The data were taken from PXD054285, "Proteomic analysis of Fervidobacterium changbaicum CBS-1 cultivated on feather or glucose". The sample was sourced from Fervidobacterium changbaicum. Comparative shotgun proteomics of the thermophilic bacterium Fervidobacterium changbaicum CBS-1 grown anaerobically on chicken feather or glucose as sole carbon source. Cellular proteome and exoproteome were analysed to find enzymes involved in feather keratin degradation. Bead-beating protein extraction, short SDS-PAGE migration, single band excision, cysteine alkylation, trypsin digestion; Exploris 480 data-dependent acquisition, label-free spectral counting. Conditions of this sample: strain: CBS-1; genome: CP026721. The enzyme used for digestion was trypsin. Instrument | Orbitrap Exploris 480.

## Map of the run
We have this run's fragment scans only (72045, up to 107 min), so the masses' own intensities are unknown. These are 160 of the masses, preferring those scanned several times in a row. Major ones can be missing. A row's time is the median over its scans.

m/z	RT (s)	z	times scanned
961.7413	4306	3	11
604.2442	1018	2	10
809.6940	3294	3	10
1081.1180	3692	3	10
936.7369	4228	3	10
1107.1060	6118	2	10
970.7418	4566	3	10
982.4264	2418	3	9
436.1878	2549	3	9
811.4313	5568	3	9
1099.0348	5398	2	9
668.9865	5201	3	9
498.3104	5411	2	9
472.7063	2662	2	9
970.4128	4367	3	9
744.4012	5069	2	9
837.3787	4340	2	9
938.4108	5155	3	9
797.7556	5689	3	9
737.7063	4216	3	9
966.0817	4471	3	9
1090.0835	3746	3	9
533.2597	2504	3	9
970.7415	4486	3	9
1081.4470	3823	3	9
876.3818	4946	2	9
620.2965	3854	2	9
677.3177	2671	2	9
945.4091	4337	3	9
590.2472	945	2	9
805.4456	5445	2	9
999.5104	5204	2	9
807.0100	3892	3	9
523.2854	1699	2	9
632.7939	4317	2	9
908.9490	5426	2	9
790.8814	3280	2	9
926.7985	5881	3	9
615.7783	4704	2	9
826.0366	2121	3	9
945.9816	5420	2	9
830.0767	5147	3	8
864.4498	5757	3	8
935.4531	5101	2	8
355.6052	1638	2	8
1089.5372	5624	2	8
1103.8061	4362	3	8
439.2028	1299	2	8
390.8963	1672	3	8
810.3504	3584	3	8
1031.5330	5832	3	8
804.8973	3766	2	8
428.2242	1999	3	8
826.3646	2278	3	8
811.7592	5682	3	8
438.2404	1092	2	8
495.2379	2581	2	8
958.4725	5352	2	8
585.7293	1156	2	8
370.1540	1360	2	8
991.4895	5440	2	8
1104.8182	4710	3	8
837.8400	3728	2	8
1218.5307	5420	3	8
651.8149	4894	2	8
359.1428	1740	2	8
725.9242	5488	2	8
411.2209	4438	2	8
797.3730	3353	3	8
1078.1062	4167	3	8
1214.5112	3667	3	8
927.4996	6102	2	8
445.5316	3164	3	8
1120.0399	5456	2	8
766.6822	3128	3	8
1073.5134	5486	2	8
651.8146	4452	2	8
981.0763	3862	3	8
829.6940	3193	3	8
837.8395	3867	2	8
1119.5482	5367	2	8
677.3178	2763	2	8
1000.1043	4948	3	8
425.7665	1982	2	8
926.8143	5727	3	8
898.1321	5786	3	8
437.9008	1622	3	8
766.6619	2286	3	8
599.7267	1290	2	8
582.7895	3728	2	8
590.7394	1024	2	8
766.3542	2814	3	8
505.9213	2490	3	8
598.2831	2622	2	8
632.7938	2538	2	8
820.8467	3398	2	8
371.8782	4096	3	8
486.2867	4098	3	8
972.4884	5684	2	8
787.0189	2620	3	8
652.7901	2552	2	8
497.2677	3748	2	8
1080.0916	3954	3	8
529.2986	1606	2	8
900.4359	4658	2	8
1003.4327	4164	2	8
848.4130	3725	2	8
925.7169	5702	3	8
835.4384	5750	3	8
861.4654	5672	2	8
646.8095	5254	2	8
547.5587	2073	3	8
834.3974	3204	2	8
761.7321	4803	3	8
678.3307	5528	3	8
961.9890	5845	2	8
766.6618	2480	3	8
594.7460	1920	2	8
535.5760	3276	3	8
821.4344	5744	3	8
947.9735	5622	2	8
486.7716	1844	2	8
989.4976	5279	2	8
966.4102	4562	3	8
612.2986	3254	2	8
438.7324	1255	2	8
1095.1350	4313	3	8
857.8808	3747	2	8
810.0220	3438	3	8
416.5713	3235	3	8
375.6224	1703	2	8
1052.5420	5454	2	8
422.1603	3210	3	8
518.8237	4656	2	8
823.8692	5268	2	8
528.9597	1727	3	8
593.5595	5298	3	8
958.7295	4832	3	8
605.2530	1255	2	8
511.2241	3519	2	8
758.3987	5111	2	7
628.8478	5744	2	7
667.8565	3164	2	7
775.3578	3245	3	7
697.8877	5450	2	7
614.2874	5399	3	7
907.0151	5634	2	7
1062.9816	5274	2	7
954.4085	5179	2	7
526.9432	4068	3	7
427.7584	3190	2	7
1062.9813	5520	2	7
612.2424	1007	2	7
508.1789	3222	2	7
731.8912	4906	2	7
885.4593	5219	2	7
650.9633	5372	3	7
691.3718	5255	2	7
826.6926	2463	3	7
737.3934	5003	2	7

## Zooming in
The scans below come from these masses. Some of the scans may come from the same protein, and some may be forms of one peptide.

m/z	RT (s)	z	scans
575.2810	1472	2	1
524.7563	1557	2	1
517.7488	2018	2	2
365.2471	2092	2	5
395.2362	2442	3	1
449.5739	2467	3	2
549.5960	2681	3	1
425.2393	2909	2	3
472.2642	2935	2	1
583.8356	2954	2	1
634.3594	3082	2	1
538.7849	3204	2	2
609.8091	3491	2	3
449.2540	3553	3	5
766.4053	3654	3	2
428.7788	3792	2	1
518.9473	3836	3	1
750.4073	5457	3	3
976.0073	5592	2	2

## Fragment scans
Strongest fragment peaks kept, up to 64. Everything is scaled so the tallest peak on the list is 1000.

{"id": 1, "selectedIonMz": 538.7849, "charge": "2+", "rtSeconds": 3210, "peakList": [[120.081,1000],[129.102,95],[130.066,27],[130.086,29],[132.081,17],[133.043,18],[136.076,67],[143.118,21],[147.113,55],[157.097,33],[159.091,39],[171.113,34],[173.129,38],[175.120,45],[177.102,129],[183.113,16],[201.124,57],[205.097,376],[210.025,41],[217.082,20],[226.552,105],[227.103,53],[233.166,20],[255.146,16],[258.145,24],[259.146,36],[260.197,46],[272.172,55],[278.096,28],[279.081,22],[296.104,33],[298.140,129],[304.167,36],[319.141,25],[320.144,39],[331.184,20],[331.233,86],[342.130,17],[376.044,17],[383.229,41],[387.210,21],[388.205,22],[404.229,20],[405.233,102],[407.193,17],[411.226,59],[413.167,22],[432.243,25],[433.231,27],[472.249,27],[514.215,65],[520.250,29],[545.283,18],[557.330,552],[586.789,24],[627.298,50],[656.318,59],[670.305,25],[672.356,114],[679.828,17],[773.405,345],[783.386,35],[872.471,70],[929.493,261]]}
Putative peptide: FGVTDPEALK
Certainty: 99%
Protein: Methylmalonyl-CoA mutase (CBS1_07760, A0ABX5QT30)
Assigned peaks: imm(F) (120.081), y1-H2O (129.102), y1-NH3 (130.086), y1 (147.113), int. GV (157.097), int. VT-CO (173.129), a2 (177.102), int. VT-H2O (183.113), int. VT (201.124), b2 (205.097), int. TD (217.082), int. PE (227.103), int. GVT (258.145), y2 (260.197), int. PEA (298.140), b3 (304.167), y3 (331.233), int. DPE (342.130), y7++ (387.210), int. PEAL (411.226), int. DPEA (413.167), y5 (557.330), y6 (672.356), y7 (773.405), y8 (872.471), y9 (929.493)

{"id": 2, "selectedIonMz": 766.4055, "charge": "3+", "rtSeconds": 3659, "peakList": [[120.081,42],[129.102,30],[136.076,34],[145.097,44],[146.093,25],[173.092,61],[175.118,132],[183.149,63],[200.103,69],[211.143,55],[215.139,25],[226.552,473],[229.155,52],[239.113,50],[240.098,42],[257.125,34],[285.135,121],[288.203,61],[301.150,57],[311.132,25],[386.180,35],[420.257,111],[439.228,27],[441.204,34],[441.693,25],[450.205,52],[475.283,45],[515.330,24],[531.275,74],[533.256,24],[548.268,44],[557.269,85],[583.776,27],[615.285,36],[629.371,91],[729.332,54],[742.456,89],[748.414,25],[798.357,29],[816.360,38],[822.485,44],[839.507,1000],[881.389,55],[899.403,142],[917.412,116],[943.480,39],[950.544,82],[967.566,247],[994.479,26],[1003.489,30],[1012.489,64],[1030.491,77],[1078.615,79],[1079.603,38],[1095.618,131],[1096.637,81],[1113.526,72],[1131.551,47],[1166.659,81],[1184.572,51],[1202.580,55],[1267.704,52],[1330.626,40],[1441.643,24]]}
Putative peptide: FHTQTGGSTLTAQQPLNNIIR
Certainty: 99%
Protein: Methylmalonyl-CoA mutase (CBS1_07760, A0ABX5QT30)
Assigned peaks: imm(F) (120.081), int. TA-CO (145.097), int. TA (173.092), y1 (175.118), int. PL-CO (183.149), int. AQ (200.103), int. PL (211.143), int. TL (215.139), int. HT (239.113), int. QQ (257.125), b2 (285.135), y2 (288.203), int. TAQ (301.150), b3 (386.180), y7++ (420.257), int. PLNN (439.228), b9-H2O++ (450.205), y4 (515.330), b11-H2O++ (557.269), b5 (615.285), y5 (629.371), b7 (729.332), y6 (742.456), b8-H2O (798.357), b8 (816.360), y7-NH3 (822.485), y7 (839.507), b9-H2O (899.403), b9 (917.412), y8-NH3 (950.544), y8 (967.566), b10-H2O (1012.489), b10 (1030.491), y9 (1095.618), b11-H2O (1113.526), b11 (1131.551), y10 (1166.659), b12-H2O (1184.572), b12 (1202.580), y11 (1267.704), b13 (1330.626)

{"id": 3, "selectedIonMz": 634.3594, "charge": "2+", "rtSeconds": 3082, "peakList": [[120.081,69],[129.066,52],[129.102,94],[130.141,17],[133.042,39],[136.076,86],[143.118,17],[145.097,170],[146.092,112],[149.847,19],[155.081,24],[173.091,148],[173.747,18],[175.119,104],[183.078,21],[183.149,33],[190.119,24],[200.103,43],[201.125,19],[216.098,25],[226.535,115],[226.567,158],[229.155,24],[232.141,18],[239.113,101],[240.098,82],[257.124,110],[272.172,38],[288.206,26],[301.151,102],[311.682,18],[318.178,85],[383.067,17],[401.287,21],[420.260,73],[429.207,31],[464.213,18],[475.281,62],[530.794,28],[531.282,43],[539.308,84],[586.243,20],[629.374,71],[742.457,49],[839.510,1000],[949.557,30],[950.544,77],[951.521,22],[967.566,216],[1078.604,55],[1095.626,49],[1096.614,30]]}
Against scan 2, the neutral mass is about 1029.49 Da lighter. Recurring here: that scan's y1, y2, y5, y6, y7, y7++, y8 and y9. Moved by the same mass: that scan's b12 to 173.091 (b2 here).
Putative peptide: TAQQPLNNIIR
Certainty: 99%
Protein: Methylmalonyl-CoA mutase (CBS1_07760, A0ABX5QT30)
Assigned peaks: a2 (145.097), b2-H2O (155.081), b2 (173.091), y1 (175.119), int. AQ (200.103), int. QQ (257.124), y2 (288.206), b3 (301.151), y3 (401.287), y7++ (420.260), b4 (429.207), y5 (629.374), y6 (742.457), y7 (839.510), y8-NH3 (950.544), y8 (967.566), y9-NH3 (1078.604), y9 (1095.626)

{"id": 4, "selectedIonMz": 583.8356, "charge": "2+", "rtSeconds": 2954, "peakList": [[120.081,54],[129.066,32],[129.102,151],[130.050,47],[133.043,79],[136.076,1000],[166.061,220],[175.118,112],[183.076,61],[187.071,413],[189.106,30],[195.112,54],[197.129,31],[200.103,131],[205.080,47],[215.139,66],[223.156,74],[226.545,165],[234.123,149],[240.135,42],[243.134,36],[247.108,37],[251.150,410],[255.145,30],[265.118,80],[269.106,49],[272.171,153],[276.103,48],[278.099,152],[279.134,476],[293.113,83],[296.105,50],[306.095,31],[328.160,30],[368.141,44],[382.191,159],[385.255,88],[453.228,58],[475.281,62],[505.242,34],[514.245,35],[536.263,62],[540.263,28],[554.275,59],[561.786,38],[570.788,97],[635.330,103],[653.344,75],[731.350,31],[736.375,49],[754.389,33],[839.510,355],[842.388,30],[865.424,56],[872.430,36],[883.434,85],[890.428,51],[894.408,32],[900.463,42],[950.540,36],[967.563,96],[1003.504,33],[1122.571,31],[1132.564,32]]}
Putative peptide: AQQPLNNIIR
Certainty: 30%
Protein: Methylmalonyl-CoA mutase (CBS1_07760, A0ABX5QT30), if the peptide is right
Assigned peaks: y1 (175.118), b2-NH3 (183.076), b2 (200.103), b3 (328.160), y7 (839.510), y8-NH3 (950.540), y8 (967.563)

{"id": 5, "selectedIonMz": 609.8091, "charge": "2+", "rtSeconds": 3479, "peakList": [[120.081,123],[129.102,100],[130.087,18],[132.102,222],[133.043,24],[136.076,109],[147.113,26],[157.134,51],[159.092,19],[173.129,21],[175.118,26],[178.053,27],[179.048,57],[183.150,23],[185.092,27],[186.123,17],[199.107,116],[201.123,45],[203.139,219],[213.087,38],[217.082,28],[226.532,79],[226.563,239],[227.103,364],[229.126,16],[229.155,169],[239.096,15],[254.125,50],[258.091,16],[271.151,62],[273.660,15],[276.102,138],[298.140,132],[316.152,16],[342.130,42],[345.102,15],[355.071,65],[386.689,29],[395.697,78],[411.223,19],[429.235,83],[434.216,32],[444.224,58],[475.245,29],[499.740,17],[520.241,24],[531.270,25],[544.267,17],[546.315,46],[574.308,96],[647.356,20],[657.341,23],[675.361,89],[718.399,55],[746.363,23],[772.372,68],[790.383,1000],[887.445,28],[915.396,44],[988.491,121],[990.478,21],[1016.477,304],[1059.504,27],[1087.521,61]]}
Putative peptide: NRFGVTDPEAL
Certainty: 99%
Protein: Methylmalonyl-CoA mutase (CBS1_07760, A0ABX5QT30)
Assigned peaks: imm(F) (120.081), y1 (132.102), int. VT-CO (173.129), int. DP-CO (185.092), int. PE-CO (199.107), int. VT (201.123), y2 (203.139), int. DP (213.087), int. TD (217.082), int. PE (227.103), b2-NH3 (254.125), b2 (271.151), int. PEA (298.140), int. VTD (316.152), int. DPE (342.130), b7-H2O++ (386.689), b7++ (395.697), y4-H2O (411.223), y4 (429.235), b8++ (444.224), b4 (475.245), b9-H2O++ (499.740), y5 (544.267), a5 (546.315), b5 (574.308), b6-H2O (657.341), b6 (675.361), b7-H2O (772.372), b7 (790.383), b8 (887.445), a9 (988.491), b9 (1016.477), b10 (1087.521)

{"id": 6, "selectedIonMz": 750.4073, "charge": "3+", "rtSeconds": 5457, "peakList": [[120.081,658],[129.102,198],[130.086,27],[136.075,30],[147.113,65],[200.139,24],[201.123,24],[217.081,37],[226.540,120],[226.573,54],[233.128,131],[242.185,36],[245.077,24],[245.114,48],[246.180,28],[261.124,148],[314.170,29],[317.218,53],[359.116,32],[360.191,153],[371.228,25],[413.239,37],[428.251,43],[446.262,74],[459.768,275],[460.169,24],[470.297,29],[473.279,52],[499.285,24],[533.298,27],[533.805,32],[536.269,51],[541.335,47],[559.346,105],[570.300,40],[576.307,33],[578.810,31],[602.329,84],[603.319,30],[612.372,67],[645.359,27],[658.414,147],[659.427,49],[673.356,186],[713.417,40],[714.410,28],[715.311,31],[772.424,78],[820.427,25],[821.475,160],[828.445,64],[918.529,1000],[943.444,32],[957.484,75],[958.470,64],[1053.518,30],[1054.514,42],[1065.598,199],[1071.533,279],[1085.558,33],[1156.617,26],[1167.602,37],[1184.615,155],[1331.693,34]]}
Putative peptide: IKEVAATDENLFPYVLEAVK
Certainty: 99%
Protein: Methylmalonyl-CoA mutase (CBS1_07760, A0ABX5QT30)
Assigned peaks: imm(F) (120.081), y1-H2O (129.102), y1-NH3 (130.086), imm(Y) (136.075), y1 (147.113), int. TD (217.081), int. PY-CO (233.128), b2 (242.185), int. DE (245.077), y2 (246.180), int. PY (261.124), int. LEA (314.170), y3 (317.218), int. PYV (360.191), b3 (371.228), int. VLEA (413.239), y4-H2O (428.251), y4 (446.262), y8++ (459.768), int. TDEN (460.169), b4 (470.297), int. PYVL (473.279), y9++ (533.298), y9++ 13C (533.805), b10++ (536.269), b5 (541.335), y5 (559.346), b6 (612.372), y6 (658.414), int. PYVLEA (673.356), b7 (713.417), y7 (821.475), b8 (828.445), y8 (918.529), b9 (957.484), b10-H2O (1053.518), b10-NH3 (1054.514), y9 (1065.598), b10 (1071.533), a11 (1156.617), b11 (1184.615), b12 (1331.693)

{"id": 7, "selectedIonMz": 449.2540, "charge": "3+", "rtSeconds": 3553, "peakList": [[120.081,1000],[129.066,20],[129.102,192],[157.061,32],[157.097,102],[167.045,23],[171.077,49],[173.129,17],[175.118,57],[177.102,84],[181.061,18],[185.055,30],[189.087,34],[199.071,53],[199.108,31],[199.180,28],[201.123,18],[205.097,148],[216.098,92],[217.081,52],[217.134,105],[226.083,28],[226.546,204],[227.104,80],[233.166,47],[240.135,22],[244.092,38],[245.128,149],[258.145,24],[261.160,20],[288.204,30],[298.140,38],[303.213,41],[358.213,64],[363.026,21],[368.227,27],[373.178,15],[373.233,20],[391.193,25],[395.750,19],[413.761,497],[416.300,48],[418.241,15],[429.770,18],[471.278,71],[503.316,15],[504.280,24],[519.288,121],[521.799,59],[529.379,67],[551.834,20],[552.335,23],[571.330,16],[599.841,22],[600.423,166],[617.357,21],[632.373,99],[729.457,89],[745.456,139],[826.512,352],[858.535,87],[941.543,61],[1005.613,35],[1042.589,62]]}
Against scan 1, this peptide measures about 269.18 Da heavier. Shared peaks include scan 1's b2. Shifted by that mass: that scan's y1 to 416.300 (y3 here), y2 to 529.379 (y4 here), y3 to 600.423 (y5 here), y5 to 826.512 (y7 here), y6 to 941.543 (y8 here).
Putative peptide: FGVTDPEALKLR
Certainty: 99%
Protein: Methylmalonyl-CoA mutase (CBS1_07760, A0ABX5QT30)
Assigned peaks: imm(F) (120.081), int. GV-CO (129.102), int. GV (157.097), int. VT-CO (173.129), y1 (175.118), a2 (177.102), int. TD-CO (189.087), int. TD-H2O (199.071), int. PE-CO (199.108), int. VT (201.123), b2 (205.097), int. TD (217.081), int. PE (227.104), int. GVT-H2O (240.135), int. GVT (258.145), y2 (288.204), int. PEA (298.140), y7++ (413.761), y3 (416.300), y8++ (471.278), y9++ (521.799), y4 (529.379), y10++ (571.330), y11++ (599.841), y5 (600.423), y6 (729.457), y7 (826.512), y8 (941.543), y9 (1042.589)

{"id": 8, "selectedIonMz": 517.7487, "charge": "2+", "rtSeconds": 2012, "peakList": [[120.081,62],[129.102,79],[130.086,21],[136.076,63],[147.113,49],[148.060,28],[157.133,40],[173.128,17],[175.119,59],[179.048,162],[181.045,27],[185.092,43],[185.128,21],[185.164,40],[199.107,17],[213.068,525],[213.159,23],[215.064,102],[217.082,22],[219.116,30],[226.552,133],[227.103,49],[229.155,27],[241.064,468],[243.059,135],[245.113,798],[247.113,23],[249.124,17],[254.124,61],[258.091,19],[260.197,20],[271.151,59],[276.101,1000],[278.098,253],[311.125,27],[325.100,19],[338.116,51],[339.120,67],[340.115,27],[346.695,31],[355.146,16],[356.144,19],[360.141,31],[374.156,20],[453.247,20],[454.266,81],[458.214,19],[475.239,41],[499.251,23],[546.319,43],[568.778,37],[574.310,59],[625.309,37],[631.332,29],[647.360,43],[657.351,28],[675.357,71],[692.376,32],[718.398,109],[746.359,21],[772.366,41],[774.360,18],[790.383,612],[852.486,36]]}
Relative to scan 5, the neutral mass is about 184.12 Da lighter. Recurring here: scan 5's b2, b4, b5, b6 and b7. Shifted by that mass: scan 5's y4 to 245.113 (y2 here), y5 to 360.141 (y3 here).
Putative peptide: NRFGVTDPE
Certainty: 99%
Protein: Methylmalonyl-CoA mutase (CBS1_07760, A0ABX5QT30)
Assigned peaks: imm(F) (120.081), y1 (148.060), y2-H2O (227.103), y2 (245.113), b2-NH3 (254.124), b2 (271.151), y3 (360.141), b4-NH3 (458.214), b4 (475.239), a5 (546.319), b5 (574.310), a6 (647.360), b6-H2O (657.351), b6 (675.357), b7-H2O (772.366), b7 (790.383)

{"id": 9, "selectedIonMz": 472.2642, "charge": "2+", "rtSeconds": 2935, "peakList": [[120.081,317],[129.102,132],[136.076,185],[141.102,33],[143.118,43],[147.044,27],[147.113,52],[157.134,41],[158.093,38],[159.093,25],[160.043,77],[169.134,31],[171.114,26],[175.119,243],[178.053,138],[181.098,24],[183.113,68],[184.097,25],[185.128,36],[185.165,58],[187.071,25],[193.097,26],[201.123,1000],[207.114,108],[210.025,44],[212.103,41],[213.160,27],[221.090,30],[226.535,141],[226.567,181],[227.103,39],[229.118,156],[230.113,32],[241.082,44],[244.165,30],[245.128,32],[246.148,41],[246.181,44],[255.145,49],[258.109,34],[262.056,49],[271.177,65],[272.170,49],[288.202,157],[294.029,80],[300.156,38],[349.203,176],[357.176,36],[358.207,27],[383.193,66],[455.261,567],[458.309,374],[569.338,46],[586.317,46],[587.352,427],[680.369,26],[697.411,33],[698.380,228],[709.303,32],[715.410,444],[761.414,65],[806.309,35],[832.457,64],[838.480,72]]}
Putative peptide: DLQEGIIR
Certainty: 75%
Protein: CBS domain-containing protein (CBS1_04685, A0ABX5QRQ5), if the peptide is right
Assigned peaks: int. GI-CO (143.118), y1-NH3 (158.093), int. GI (171.114), y1 (175.119), int. EG (187.071), a2 (201.123), b2 (229.118), int. QE-CO (230.113), int. QE (258.109), y2-NH3 (271.177), y2 (288.202), int. EGI (300.156), y6-H2O++ (349.203), b3 (357.176), y6++ (358.207), y4 (458.309), y5-H2O (569.338), y5 (587.352), y6-NH3 (698.380), y6 (715.410)

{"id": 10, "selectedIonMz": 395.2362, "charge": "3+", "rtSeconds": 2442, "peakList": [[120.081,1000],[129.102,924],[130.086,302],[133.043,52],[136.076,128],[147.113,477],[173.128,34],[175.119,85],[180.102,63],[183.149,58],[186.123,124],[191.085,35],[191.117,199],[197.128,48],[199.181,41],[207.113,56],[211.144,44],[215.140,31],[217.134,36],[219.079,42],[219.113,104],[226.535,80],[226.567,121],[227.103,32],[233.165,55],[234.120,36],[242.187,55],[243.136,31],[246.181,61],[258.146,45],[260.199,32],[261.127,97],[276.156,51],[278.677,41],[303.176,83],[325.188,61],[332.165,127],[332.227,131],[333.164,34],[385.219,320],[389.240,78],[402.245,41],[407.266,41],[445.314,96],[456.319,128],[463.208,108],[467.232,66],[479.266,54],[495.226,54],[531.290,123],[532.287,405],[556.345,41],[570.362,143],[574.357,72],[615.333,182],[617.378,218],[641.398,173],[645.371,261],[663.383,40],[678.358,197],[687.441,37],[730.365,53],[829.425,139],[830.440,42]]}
Putative peptide: ILKVDPELEK
Certainty: 99%
Protein: Methylmalonyl-CoA mutase (CBS1_07760, A0ABX5QT30)
Assigned peaks: y1-H2O (129.102), y1-NH3 (130.086), y1 (147.113), a2 (199.181), y2-H2O (258.146), y2 (276.156), y3 (389.240), y8++ (479.266), y5 (615.333), y6 (730.365), y7 (829.425)

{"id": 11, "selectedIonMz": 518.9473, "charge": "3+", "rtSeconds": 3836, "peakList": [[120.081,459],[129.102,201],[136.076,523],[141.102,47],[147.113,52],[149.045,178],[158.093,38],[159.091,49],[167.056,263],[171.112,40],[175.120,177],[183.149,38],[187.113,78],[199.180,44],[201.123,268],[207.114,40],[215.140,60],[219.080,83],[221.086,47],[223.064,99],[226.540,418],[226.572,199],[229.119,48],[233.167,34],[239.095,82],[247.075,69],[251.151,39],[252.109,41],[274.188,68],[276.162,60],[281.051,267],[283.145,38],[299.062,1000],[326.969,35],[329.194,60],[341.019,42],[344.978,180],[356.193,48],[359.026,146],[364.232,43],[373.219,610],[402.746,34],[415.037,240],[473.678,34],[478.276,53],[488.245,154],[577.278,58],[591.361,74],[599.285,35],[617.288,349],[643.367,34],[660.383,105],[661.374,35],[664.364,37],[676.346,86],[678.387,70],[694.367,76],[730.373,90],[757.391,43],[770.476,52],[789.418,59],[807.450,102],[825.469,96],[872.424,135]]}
Putative peptide: ILHNLSFIEDPTR
Certainty: 99%
Protein: CBS domain-containing protein (CBS1_04685, A0ABX5QRQ5)
Assigned peaks: imm(F) (120.081), y1-NH3 (158.093), y1 (175.120), y3++ (187.113), a2 (199.180), y3-NH3 (356.193), b3 (364.232), y3 (373.219), b4 (478.276), y4 (488.245), b5 (591.361), y5 (617.288), b6-H2O (660.383), b6 (678.387), y6 (730.373), b7-H2O (807.450)

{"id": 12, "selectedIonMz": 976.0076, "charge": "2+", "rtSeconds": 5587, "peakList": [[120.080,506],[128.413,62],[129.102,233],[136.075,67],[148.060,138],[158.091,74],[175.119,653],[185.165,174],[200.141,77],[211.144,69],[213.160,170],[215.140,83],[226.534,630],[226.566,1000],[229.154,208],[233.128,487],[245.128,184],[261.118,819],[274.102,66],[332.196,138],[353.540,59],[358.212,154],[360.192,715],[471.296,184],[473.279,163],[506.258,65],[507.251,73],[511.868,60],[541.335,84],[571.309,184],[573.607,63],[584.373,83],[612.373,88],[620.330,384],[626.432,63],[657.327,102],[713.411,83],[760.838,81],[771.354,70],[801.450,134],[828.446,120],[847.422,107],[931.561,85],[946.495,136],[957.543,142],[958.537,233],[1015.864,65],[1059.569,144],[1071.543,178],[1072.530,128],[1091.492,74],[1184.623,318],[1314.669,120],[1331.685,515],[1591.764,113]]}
Relative to scan 6, this peptide measures about 298.20 Da lighter. Recurring here: scan 6's b5, b6, b8, b10, b11 and b12. Shifted by that mass: that scan's y4 to 148.060 (y1 here), y8 to 620.330 (y5 here).
Putative peptide: IKEVAATDENLFPYVLE
Certainty: 99%
Protein: Methylmalonyl-CoA mutase (CBS1_07760, A0ABX5QT30)
Assigned peaks: imm(F) (120.080), imm(Y) (136.075), y1 (148.060), int. LFP (358.212), int. PYV (360.192), int. PYVL (473.279), b5 (541.335), a6 (584.373), b6 (612.373), y5 (620.330), b8 (828.446), b10 (1071.543), b11 (1184.623), b12-NH3 (1314.669), b12 (1331.685)

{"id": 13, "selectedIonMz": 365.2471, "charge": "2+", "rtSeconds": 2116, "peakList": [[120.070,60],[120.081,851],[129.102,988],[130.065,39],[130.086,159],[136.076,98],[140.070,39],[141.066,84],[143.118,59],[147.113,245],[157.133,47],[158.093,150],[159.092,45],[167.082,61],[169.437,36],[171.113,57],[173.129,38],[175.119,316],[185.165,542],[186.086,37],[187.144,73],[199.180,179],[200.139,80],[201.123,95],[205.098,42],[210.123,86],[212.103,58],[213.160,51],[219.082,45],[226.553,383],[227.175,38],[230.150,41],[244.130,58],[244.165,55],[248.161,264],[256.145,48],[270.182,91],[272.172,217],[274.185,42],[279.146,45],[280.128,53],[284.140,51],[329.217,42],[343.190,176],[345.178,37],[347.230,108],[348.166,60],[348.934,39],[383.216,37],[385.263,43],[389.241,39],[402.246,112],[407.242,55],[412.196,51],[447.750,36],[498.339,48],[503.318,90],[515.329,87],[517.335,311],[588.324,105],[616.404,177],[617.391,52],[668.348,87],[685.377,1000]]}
Putative peptide: LVGIVTK
Certainty: 99%
Protein: CBS domain-containing protein (CBS1_04685, A0ABX5QRQ5)
Assigned peaks: y1-H2O (129.102), y1-NH3 (130.086), y1 (147.113), a2 (185.165), b2 (213.160), y2-H2O (230.150), y2 (248.161), b3 (270.182), y3-H2O (329.217), y3 (347.230), y5 (517.335), y6 (616.404)

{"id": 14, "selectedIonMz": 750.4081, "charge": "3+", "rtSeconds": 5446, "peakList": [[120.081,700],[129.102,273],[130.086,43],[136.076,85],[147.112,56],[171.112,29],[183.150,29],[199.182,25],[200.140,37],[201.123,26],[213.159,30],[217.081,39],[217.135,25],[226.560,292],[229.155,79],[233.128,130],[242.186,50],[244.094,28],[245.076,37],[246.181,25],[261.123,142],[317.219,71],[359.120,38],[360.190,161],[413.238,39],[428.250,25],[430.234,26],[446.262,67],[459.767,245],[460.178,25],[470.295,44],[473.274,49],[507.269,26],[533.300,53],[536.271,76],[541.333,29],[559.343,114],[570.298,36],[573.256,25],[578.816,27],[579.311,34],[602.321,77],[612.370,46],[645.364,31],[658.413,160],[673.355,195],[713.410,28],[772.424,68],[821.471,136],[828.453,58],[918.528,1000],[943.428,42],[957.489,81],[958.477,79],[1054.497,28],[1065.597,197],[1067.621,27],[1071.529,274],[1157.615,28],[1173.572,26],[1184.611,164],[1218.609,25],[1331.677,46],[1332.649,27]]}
Same precursor as scan 6 and at about the same time. Shared peaks include scan 6's y4, y5, y6, y7, y8, y8++, y9 and y9++.
Putative peptide: IKEVAATDENLFPYVLEAVK
Certainty: 99%
Protein: Methylmalonyl-CoA mutase (CBS1_07760, A0ABX5QT30)
Assigned peaks: imm(F) (120.081), y1-H2O (129.102), y1-NH3 (130.086), imm(Y) (136.076), y1 (147.112), int. VA (171.112), int. VL (213.159), int. TD (217.081), y2-NH3 (229.155), int. PY-CO (233.128), b2 (242.186), int. EN (244.094), int. DE (245.076), y2 (246.181), int. PY (261.123), y3 (317.219), int. DEN (359.120), int. PYV (360.190), int. VLEA (413.238), y4-H2O (428.250), y4 (446.262), y8++ (459.767), b4 (470.295), int. PYVL (473.274), y9++ (533.300), b10++ (536.271), b5 (541.333), y5 (559.343), int. PYVLE (602.321), b6 (612.370), y6 (658.413), int. PYVLEA (673.355), b7 (713.410), y7 (821.471), b8 (828.453), y8 (918.528), b9 (957.489), b17-NH3++ (958.477), b10-NH3 (1054.497), y9 (1065.597), b10 (1071.529), b11 (1184.611), b12 (1331.677)

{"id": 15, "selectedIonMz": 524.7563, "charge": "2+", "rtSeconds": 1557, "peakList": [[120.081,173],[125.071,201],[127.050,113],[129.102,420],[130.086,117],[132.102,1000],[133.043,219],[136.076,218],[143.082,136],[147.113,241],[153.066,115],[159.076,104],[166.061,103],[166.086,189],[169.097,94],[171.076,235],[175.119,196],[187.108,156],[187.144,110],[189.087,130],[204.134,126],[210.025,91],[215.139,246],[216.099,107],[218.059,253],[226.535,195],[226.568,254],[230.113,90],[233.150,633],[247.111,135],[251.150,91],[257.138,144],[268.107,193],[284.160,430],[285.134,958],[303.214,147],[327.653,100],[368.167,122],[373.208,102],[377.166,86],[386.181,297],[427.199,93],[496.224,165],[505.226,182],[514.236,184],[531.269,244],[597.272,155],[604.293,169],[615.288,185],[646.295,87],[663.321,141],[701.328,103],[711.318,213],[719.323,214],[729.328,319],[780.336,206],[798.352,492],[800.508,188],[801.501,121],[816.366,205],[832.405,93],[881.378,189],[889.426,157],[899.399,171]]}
Relative to scan 2, this peptide measures about 1248.70 Da lighter. The peaks in common include that scan's b2, b3, b5, b7 and b8.
Putative peptide: FHTQTGGSTL
Certainty: 99%
Protein: Methylmalonyl-CoA mutase (CBS1_07760, A0ABX5QT30)
Assigned peaks: imm(F) (120.081), y1 (132.102), int. TG (159.076), int. ST-H2O (171.076), int. ST (189.087), y2-H2O (215.139), int. TGG (216.099), int. TQ (230.113), y2 (233.150), a2 (257.138), b2 (285.134), b6-H2O++ (327.653), b3-H2O (368.167), b3 (386.181), b4-H2O (496.224), b4 (514.236), b5-H2O (597.272), b5 (615.288), y7-NH3 (646.295), y7 (663.321), b7-H2O (711.318), b7 (729.328), b8-H2O (798.352), b8 (816.366), b9-H2O (899.399)

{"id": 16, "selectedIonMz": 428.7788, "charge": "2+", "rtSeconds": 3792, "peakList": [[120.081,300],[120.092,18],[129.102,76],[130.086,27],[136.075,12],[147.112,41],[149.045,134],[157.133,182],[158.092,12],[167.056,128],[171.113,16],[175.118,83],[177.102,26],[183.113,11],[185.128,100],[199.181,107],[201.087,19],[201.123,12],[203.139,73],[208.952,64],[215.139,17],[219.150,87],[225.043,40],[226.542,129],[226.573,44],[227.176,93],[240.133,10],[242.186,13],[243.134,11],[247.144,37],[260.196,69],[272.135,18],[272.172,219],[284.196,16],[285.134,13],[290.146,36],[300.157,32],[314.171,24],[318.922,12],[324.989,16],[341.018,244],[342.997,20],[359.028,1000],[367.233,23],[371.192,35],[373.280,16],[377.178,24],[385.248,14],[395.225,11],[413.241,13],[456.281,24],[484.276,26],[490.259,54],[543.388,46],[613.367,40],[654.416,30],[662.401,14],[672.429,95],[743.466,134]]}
Putative peptide: LAELGILK
Certainty: 98%
Protein: CBS domain-containing protein (CBS1_04685, A0ABX5QRQ5)
Assigned peaks: y1-H2O (129.102), y1-NH3 (130.086), y1 (147.112), a2 (157.133), b2 (185.128), y2-H2O (242.186), y2 (260.196), b3 (314.171), y3 (373.280), a5 (456.281), b5 (484.276), y5 (543.388), y6-H2O (654.416), y6 (672.429), y7 (743.466)

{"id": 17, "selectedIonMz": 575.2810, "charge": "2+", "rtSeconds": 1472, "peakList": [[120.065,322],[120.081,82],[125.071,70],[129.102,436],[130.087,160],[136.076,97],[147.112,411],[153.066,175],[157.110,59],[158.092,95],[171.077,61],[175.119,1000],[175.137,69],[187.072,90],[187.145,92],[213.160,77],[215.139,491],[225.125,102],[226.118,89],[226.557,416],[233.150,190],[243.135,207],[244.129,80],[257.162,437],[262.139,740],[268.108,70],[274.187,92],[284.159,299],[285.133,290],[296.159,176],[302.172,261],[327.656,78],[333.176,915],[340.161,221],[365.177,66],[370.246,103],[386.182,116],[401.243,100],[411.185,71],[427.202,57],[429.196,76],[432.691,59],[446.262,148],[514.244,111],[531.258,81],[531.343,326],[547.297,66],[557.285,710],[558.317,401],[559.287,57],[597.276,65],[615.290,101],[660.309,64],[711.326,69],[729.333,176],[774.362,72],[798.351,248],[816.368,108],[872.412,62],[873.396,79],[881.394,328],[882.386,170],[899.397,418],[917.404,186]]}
Against scan 15, the neutral mass is about 101.05 Da heavier. Recurring here: that scan's b2, b3, b4, b5, b7 and b8. Shifted by that mass: scan 15's y1 to 233.150 (y2 here).
Putative peptide: FHTQTGGSTLT
Certainty: 99%
Protein: Methylmalonyl-CoA mutase (CBS1_07760, A0ABX5QT30)
Assigned peaks: y1 (120.065), imm(F) (120.081), y2-H2O (215.139), y2 (233.150), int. STL-H2O (284.159), b2 (285.133), int. STL (302.172), b6-H2O++ (327.656), b3 (386.182), b4 (514.244), b5-H2O (597.276), b5 (615.290), b7-H2O (711.326), b7 (729.333), b8-H2O (798.351), b8 (816.368), b9-H2O (899.397), b9 (917.404)

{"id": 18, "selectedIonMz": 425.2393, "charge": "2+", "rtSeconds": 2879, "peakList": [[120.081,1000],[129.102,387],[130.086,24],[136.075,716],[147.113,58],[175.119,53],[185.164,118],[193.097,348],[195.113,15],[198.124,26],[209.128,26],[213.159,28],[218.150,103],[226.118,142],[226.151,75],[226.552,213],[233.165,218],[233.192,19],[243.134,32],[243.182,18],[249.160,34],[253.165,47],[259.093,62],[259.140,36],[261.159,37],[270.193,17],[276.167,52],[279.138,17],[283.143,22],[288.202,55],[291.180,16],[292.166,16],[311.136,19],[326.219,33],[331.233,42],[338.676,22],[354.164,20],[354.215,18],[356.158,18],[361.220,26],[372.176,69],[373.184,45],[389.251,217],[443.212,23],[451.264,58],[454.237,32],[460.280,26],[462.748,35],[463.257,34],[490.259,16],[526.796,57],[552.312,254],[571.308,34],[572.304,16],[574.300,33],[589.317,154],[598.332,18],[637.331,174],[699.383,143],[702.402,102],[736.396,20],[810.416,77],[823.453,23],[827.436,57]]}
Putative peptide: FLEEIAK
Certainty: 95%
Protein: Methylmalonyl-CoA mutase (CBS1_07760, A0ABX5QT30)
Assigned peaks: imm(F) (120.081), y1-H2O (129.102), y1-NH3 (130.086), y1 (147.113), y2 (218.150), a2 (233.165), b2 (261.159), y3 (331.233), int. LEE-H2O (354.164), int. LEE (372.176), int. EEIA (443.212), y4 (460.280), y5-H2O (571.308), y5 (589.317), y6 (702.402)

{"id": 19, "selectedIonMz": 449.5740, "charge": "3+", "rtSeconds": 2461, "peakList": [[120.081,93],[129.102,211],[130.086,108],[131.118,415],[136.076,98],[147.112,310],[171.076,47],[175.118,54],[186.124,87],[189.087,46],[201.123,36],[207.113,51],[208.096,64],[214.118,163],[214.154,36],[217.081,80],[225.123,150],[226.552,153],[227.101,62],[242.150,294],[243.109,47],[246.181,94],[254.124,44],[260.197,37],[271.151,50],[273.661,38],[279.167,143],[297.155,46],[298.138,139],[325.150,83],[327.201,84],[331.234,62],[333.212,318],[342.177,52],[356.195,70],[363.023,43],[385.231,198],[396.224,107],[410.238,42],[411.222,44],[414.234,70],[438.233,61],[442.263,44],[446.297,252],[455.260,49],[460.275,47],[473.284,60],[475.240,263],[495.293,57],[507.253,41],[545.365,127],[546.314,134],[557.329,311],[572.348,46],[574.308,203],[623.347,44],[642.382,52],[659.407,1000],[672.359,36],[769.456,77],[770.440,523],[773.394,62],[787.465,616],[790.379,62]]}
Compared with scan 5, this peptide measures about 128.10 Da heavier. Shared peaks include that scan's b2, b4, b5 and b7. Shifted by that mass: that scan's y1 to 260.197 (y2 here), y2 to 331.234 (y3 here), y4 to 557.329 (y5 here), y5 to 672.359 (y6 here).
Putative peptide: NRFGVTDPEALK
Certainty: 99%
Protein: Methylmalonyl-CoA mutase (CBS1_07760, A0ABX5QT30)
Assigned peaks: imm(F) (120.081), y1-H2O (129.102), y1-NH3 (130.086), y1 (147.112), b2-NH3 (254.124), y2 (260.197), b2 (271.151), y5++ (279.167), int. PEA (298.138), y3 (331.234), int. PEAL (411.222), y4-H2O (442.263), y4 (460.275), b4 (475.240), a5 (546.314), y5 (557.329), b5 (574.308), y6 (672.359), y7 (773.394), b7 (790.379)

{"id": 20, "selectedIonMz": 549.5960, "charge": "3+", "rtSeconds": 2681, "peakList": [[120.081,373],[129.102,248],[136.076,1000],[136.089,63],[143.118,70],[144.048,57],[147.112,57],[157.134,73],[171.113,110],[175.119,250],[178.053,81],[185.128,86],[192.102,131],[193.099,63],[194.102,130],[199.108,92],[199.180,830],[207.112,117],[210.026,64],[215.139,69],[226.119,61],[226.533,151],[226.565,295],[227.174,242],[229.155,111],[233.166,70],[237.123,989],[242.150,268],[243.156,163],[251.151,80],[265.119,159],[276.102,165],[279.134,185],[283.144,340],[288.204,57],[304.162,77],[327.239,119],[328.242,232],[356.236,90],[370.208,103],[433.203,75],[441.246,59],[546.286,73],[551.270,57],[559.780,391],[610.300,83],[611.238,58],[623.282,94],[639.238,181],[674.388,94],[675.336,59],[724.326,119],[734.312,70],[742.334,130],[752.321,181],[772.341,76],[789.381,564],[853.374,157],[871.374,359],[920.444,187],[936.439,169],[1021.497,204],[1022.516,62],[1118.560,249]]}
Putative peptide: TYYTPTMDEKLER
Certainty: 99%
Protein: CBS domain-containing protein (CBS1_04685, A0ABX5QRQ5)
Assigned peaks: imm(Y) (136.076), y1 (175.119), a2 (237.123), b2 (265.119), y2 (304.162), y9-NH3++ (551.270), y9++ (559.780), y10++ (610.300), y5 (674.388), y7 (920.444), y8 (1021.497), y9 (1118.560)

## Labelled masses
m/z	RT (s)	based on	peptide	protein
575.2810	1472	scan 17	FHTQTGGSTLT	Methylmalonyl-CoA mutase (A0ABX5QT30)
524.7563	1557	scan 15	FHTQTGGSTL	Methylmalonyl-CoA mutase (A0ABX5QT30)
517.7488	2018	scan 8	NRFGVTDPE	Methylmalonyl-CoA mutase (A0ABX5QT30)
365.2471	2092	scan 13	LVGIVTK	CBS domain-containing protein (A0ABX5QRQ5)
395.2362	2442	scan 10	ILKVDPELEK	Methylmalonyl-CoA mutase (A0ABX5QT30)
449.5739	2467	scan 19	NRFGVTDPEALK	Methylmalonyl-CoA mutase (A0ABX5QT30)
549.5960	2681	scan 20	TYYTPTMDEKLER	CBS domain-containing protein (A0ABX5QRQ5)
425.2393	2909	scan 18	FLEEIAK	Methylmalonyl-CoA mutase (A0ABX5QT30)
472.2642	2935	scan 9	DLQEGIIR (uncertain)	CBS domain-containing protein (A0ABX5QRQ5), if the peptide is right
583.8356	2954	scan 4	AQQPLNNIIR (only a guess)	Methylmalonyl-CoA mutase (A0ABX5QT30), if the peptide is right
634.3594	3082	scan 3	TAQQPLNNIIR	Methylmalonyl-CoA mutase (A0ABX5QT30)
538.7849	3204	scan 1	FGVTDPEALK	Methylmalonyl-CoA mutase (A0ABX5QT30)
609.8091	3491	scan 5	NRFGVTDPEAL	Methylmalonyl-CoA mutase (A0ABX5QT30)
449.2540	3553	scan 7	FGVTDPEALKLR	Methylmalonyl-CoA mutase (A0ABX5QT30)
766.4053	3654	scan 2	FHTQTGGSTLTAQQPLNNIIR	Methylmalonyl-CoA mutase (A0ABX5QT30)
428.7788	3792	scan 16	LAELGILK	CBS domain-containing protein (A0ABX5QRQ5)
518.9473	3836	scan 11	ILHNLSFIEDPTR	CBS domain-containing protein (A0ABX5QRQ5)
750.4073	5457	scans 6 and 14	IKEVAATDENLFPYVLEAVK	Methylmalonyl-CoA mutase (A0ABX5QT30)
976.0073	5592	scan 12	IKEVAATDENLFPYVLE	Methylmalonyl-CoA mutase (A0ABX5QT30)

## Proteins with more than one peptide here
- Scans 1, 2, 3, 5, 6, 7, 8, 10, 12, 14, 15, 17, 18 and 19: 13 peptides of Methylmalonyl-CoA mutase (CBS1_07760, A0ABX5QT30). These scans cover residues 288-294, 308-342, 476-485 and 510-529 of its 554 residues. Scan 4 may belong here too.
- Scans 11, 13, 16 and 20: 4 peptides of CBS domain-containing protein (CBS1_04685, A0ABX5QRQ5). These scans cover residues 362-368, 616-628, 688-695 and 701-713 of its 891 residues. Scan 9 may belong here too.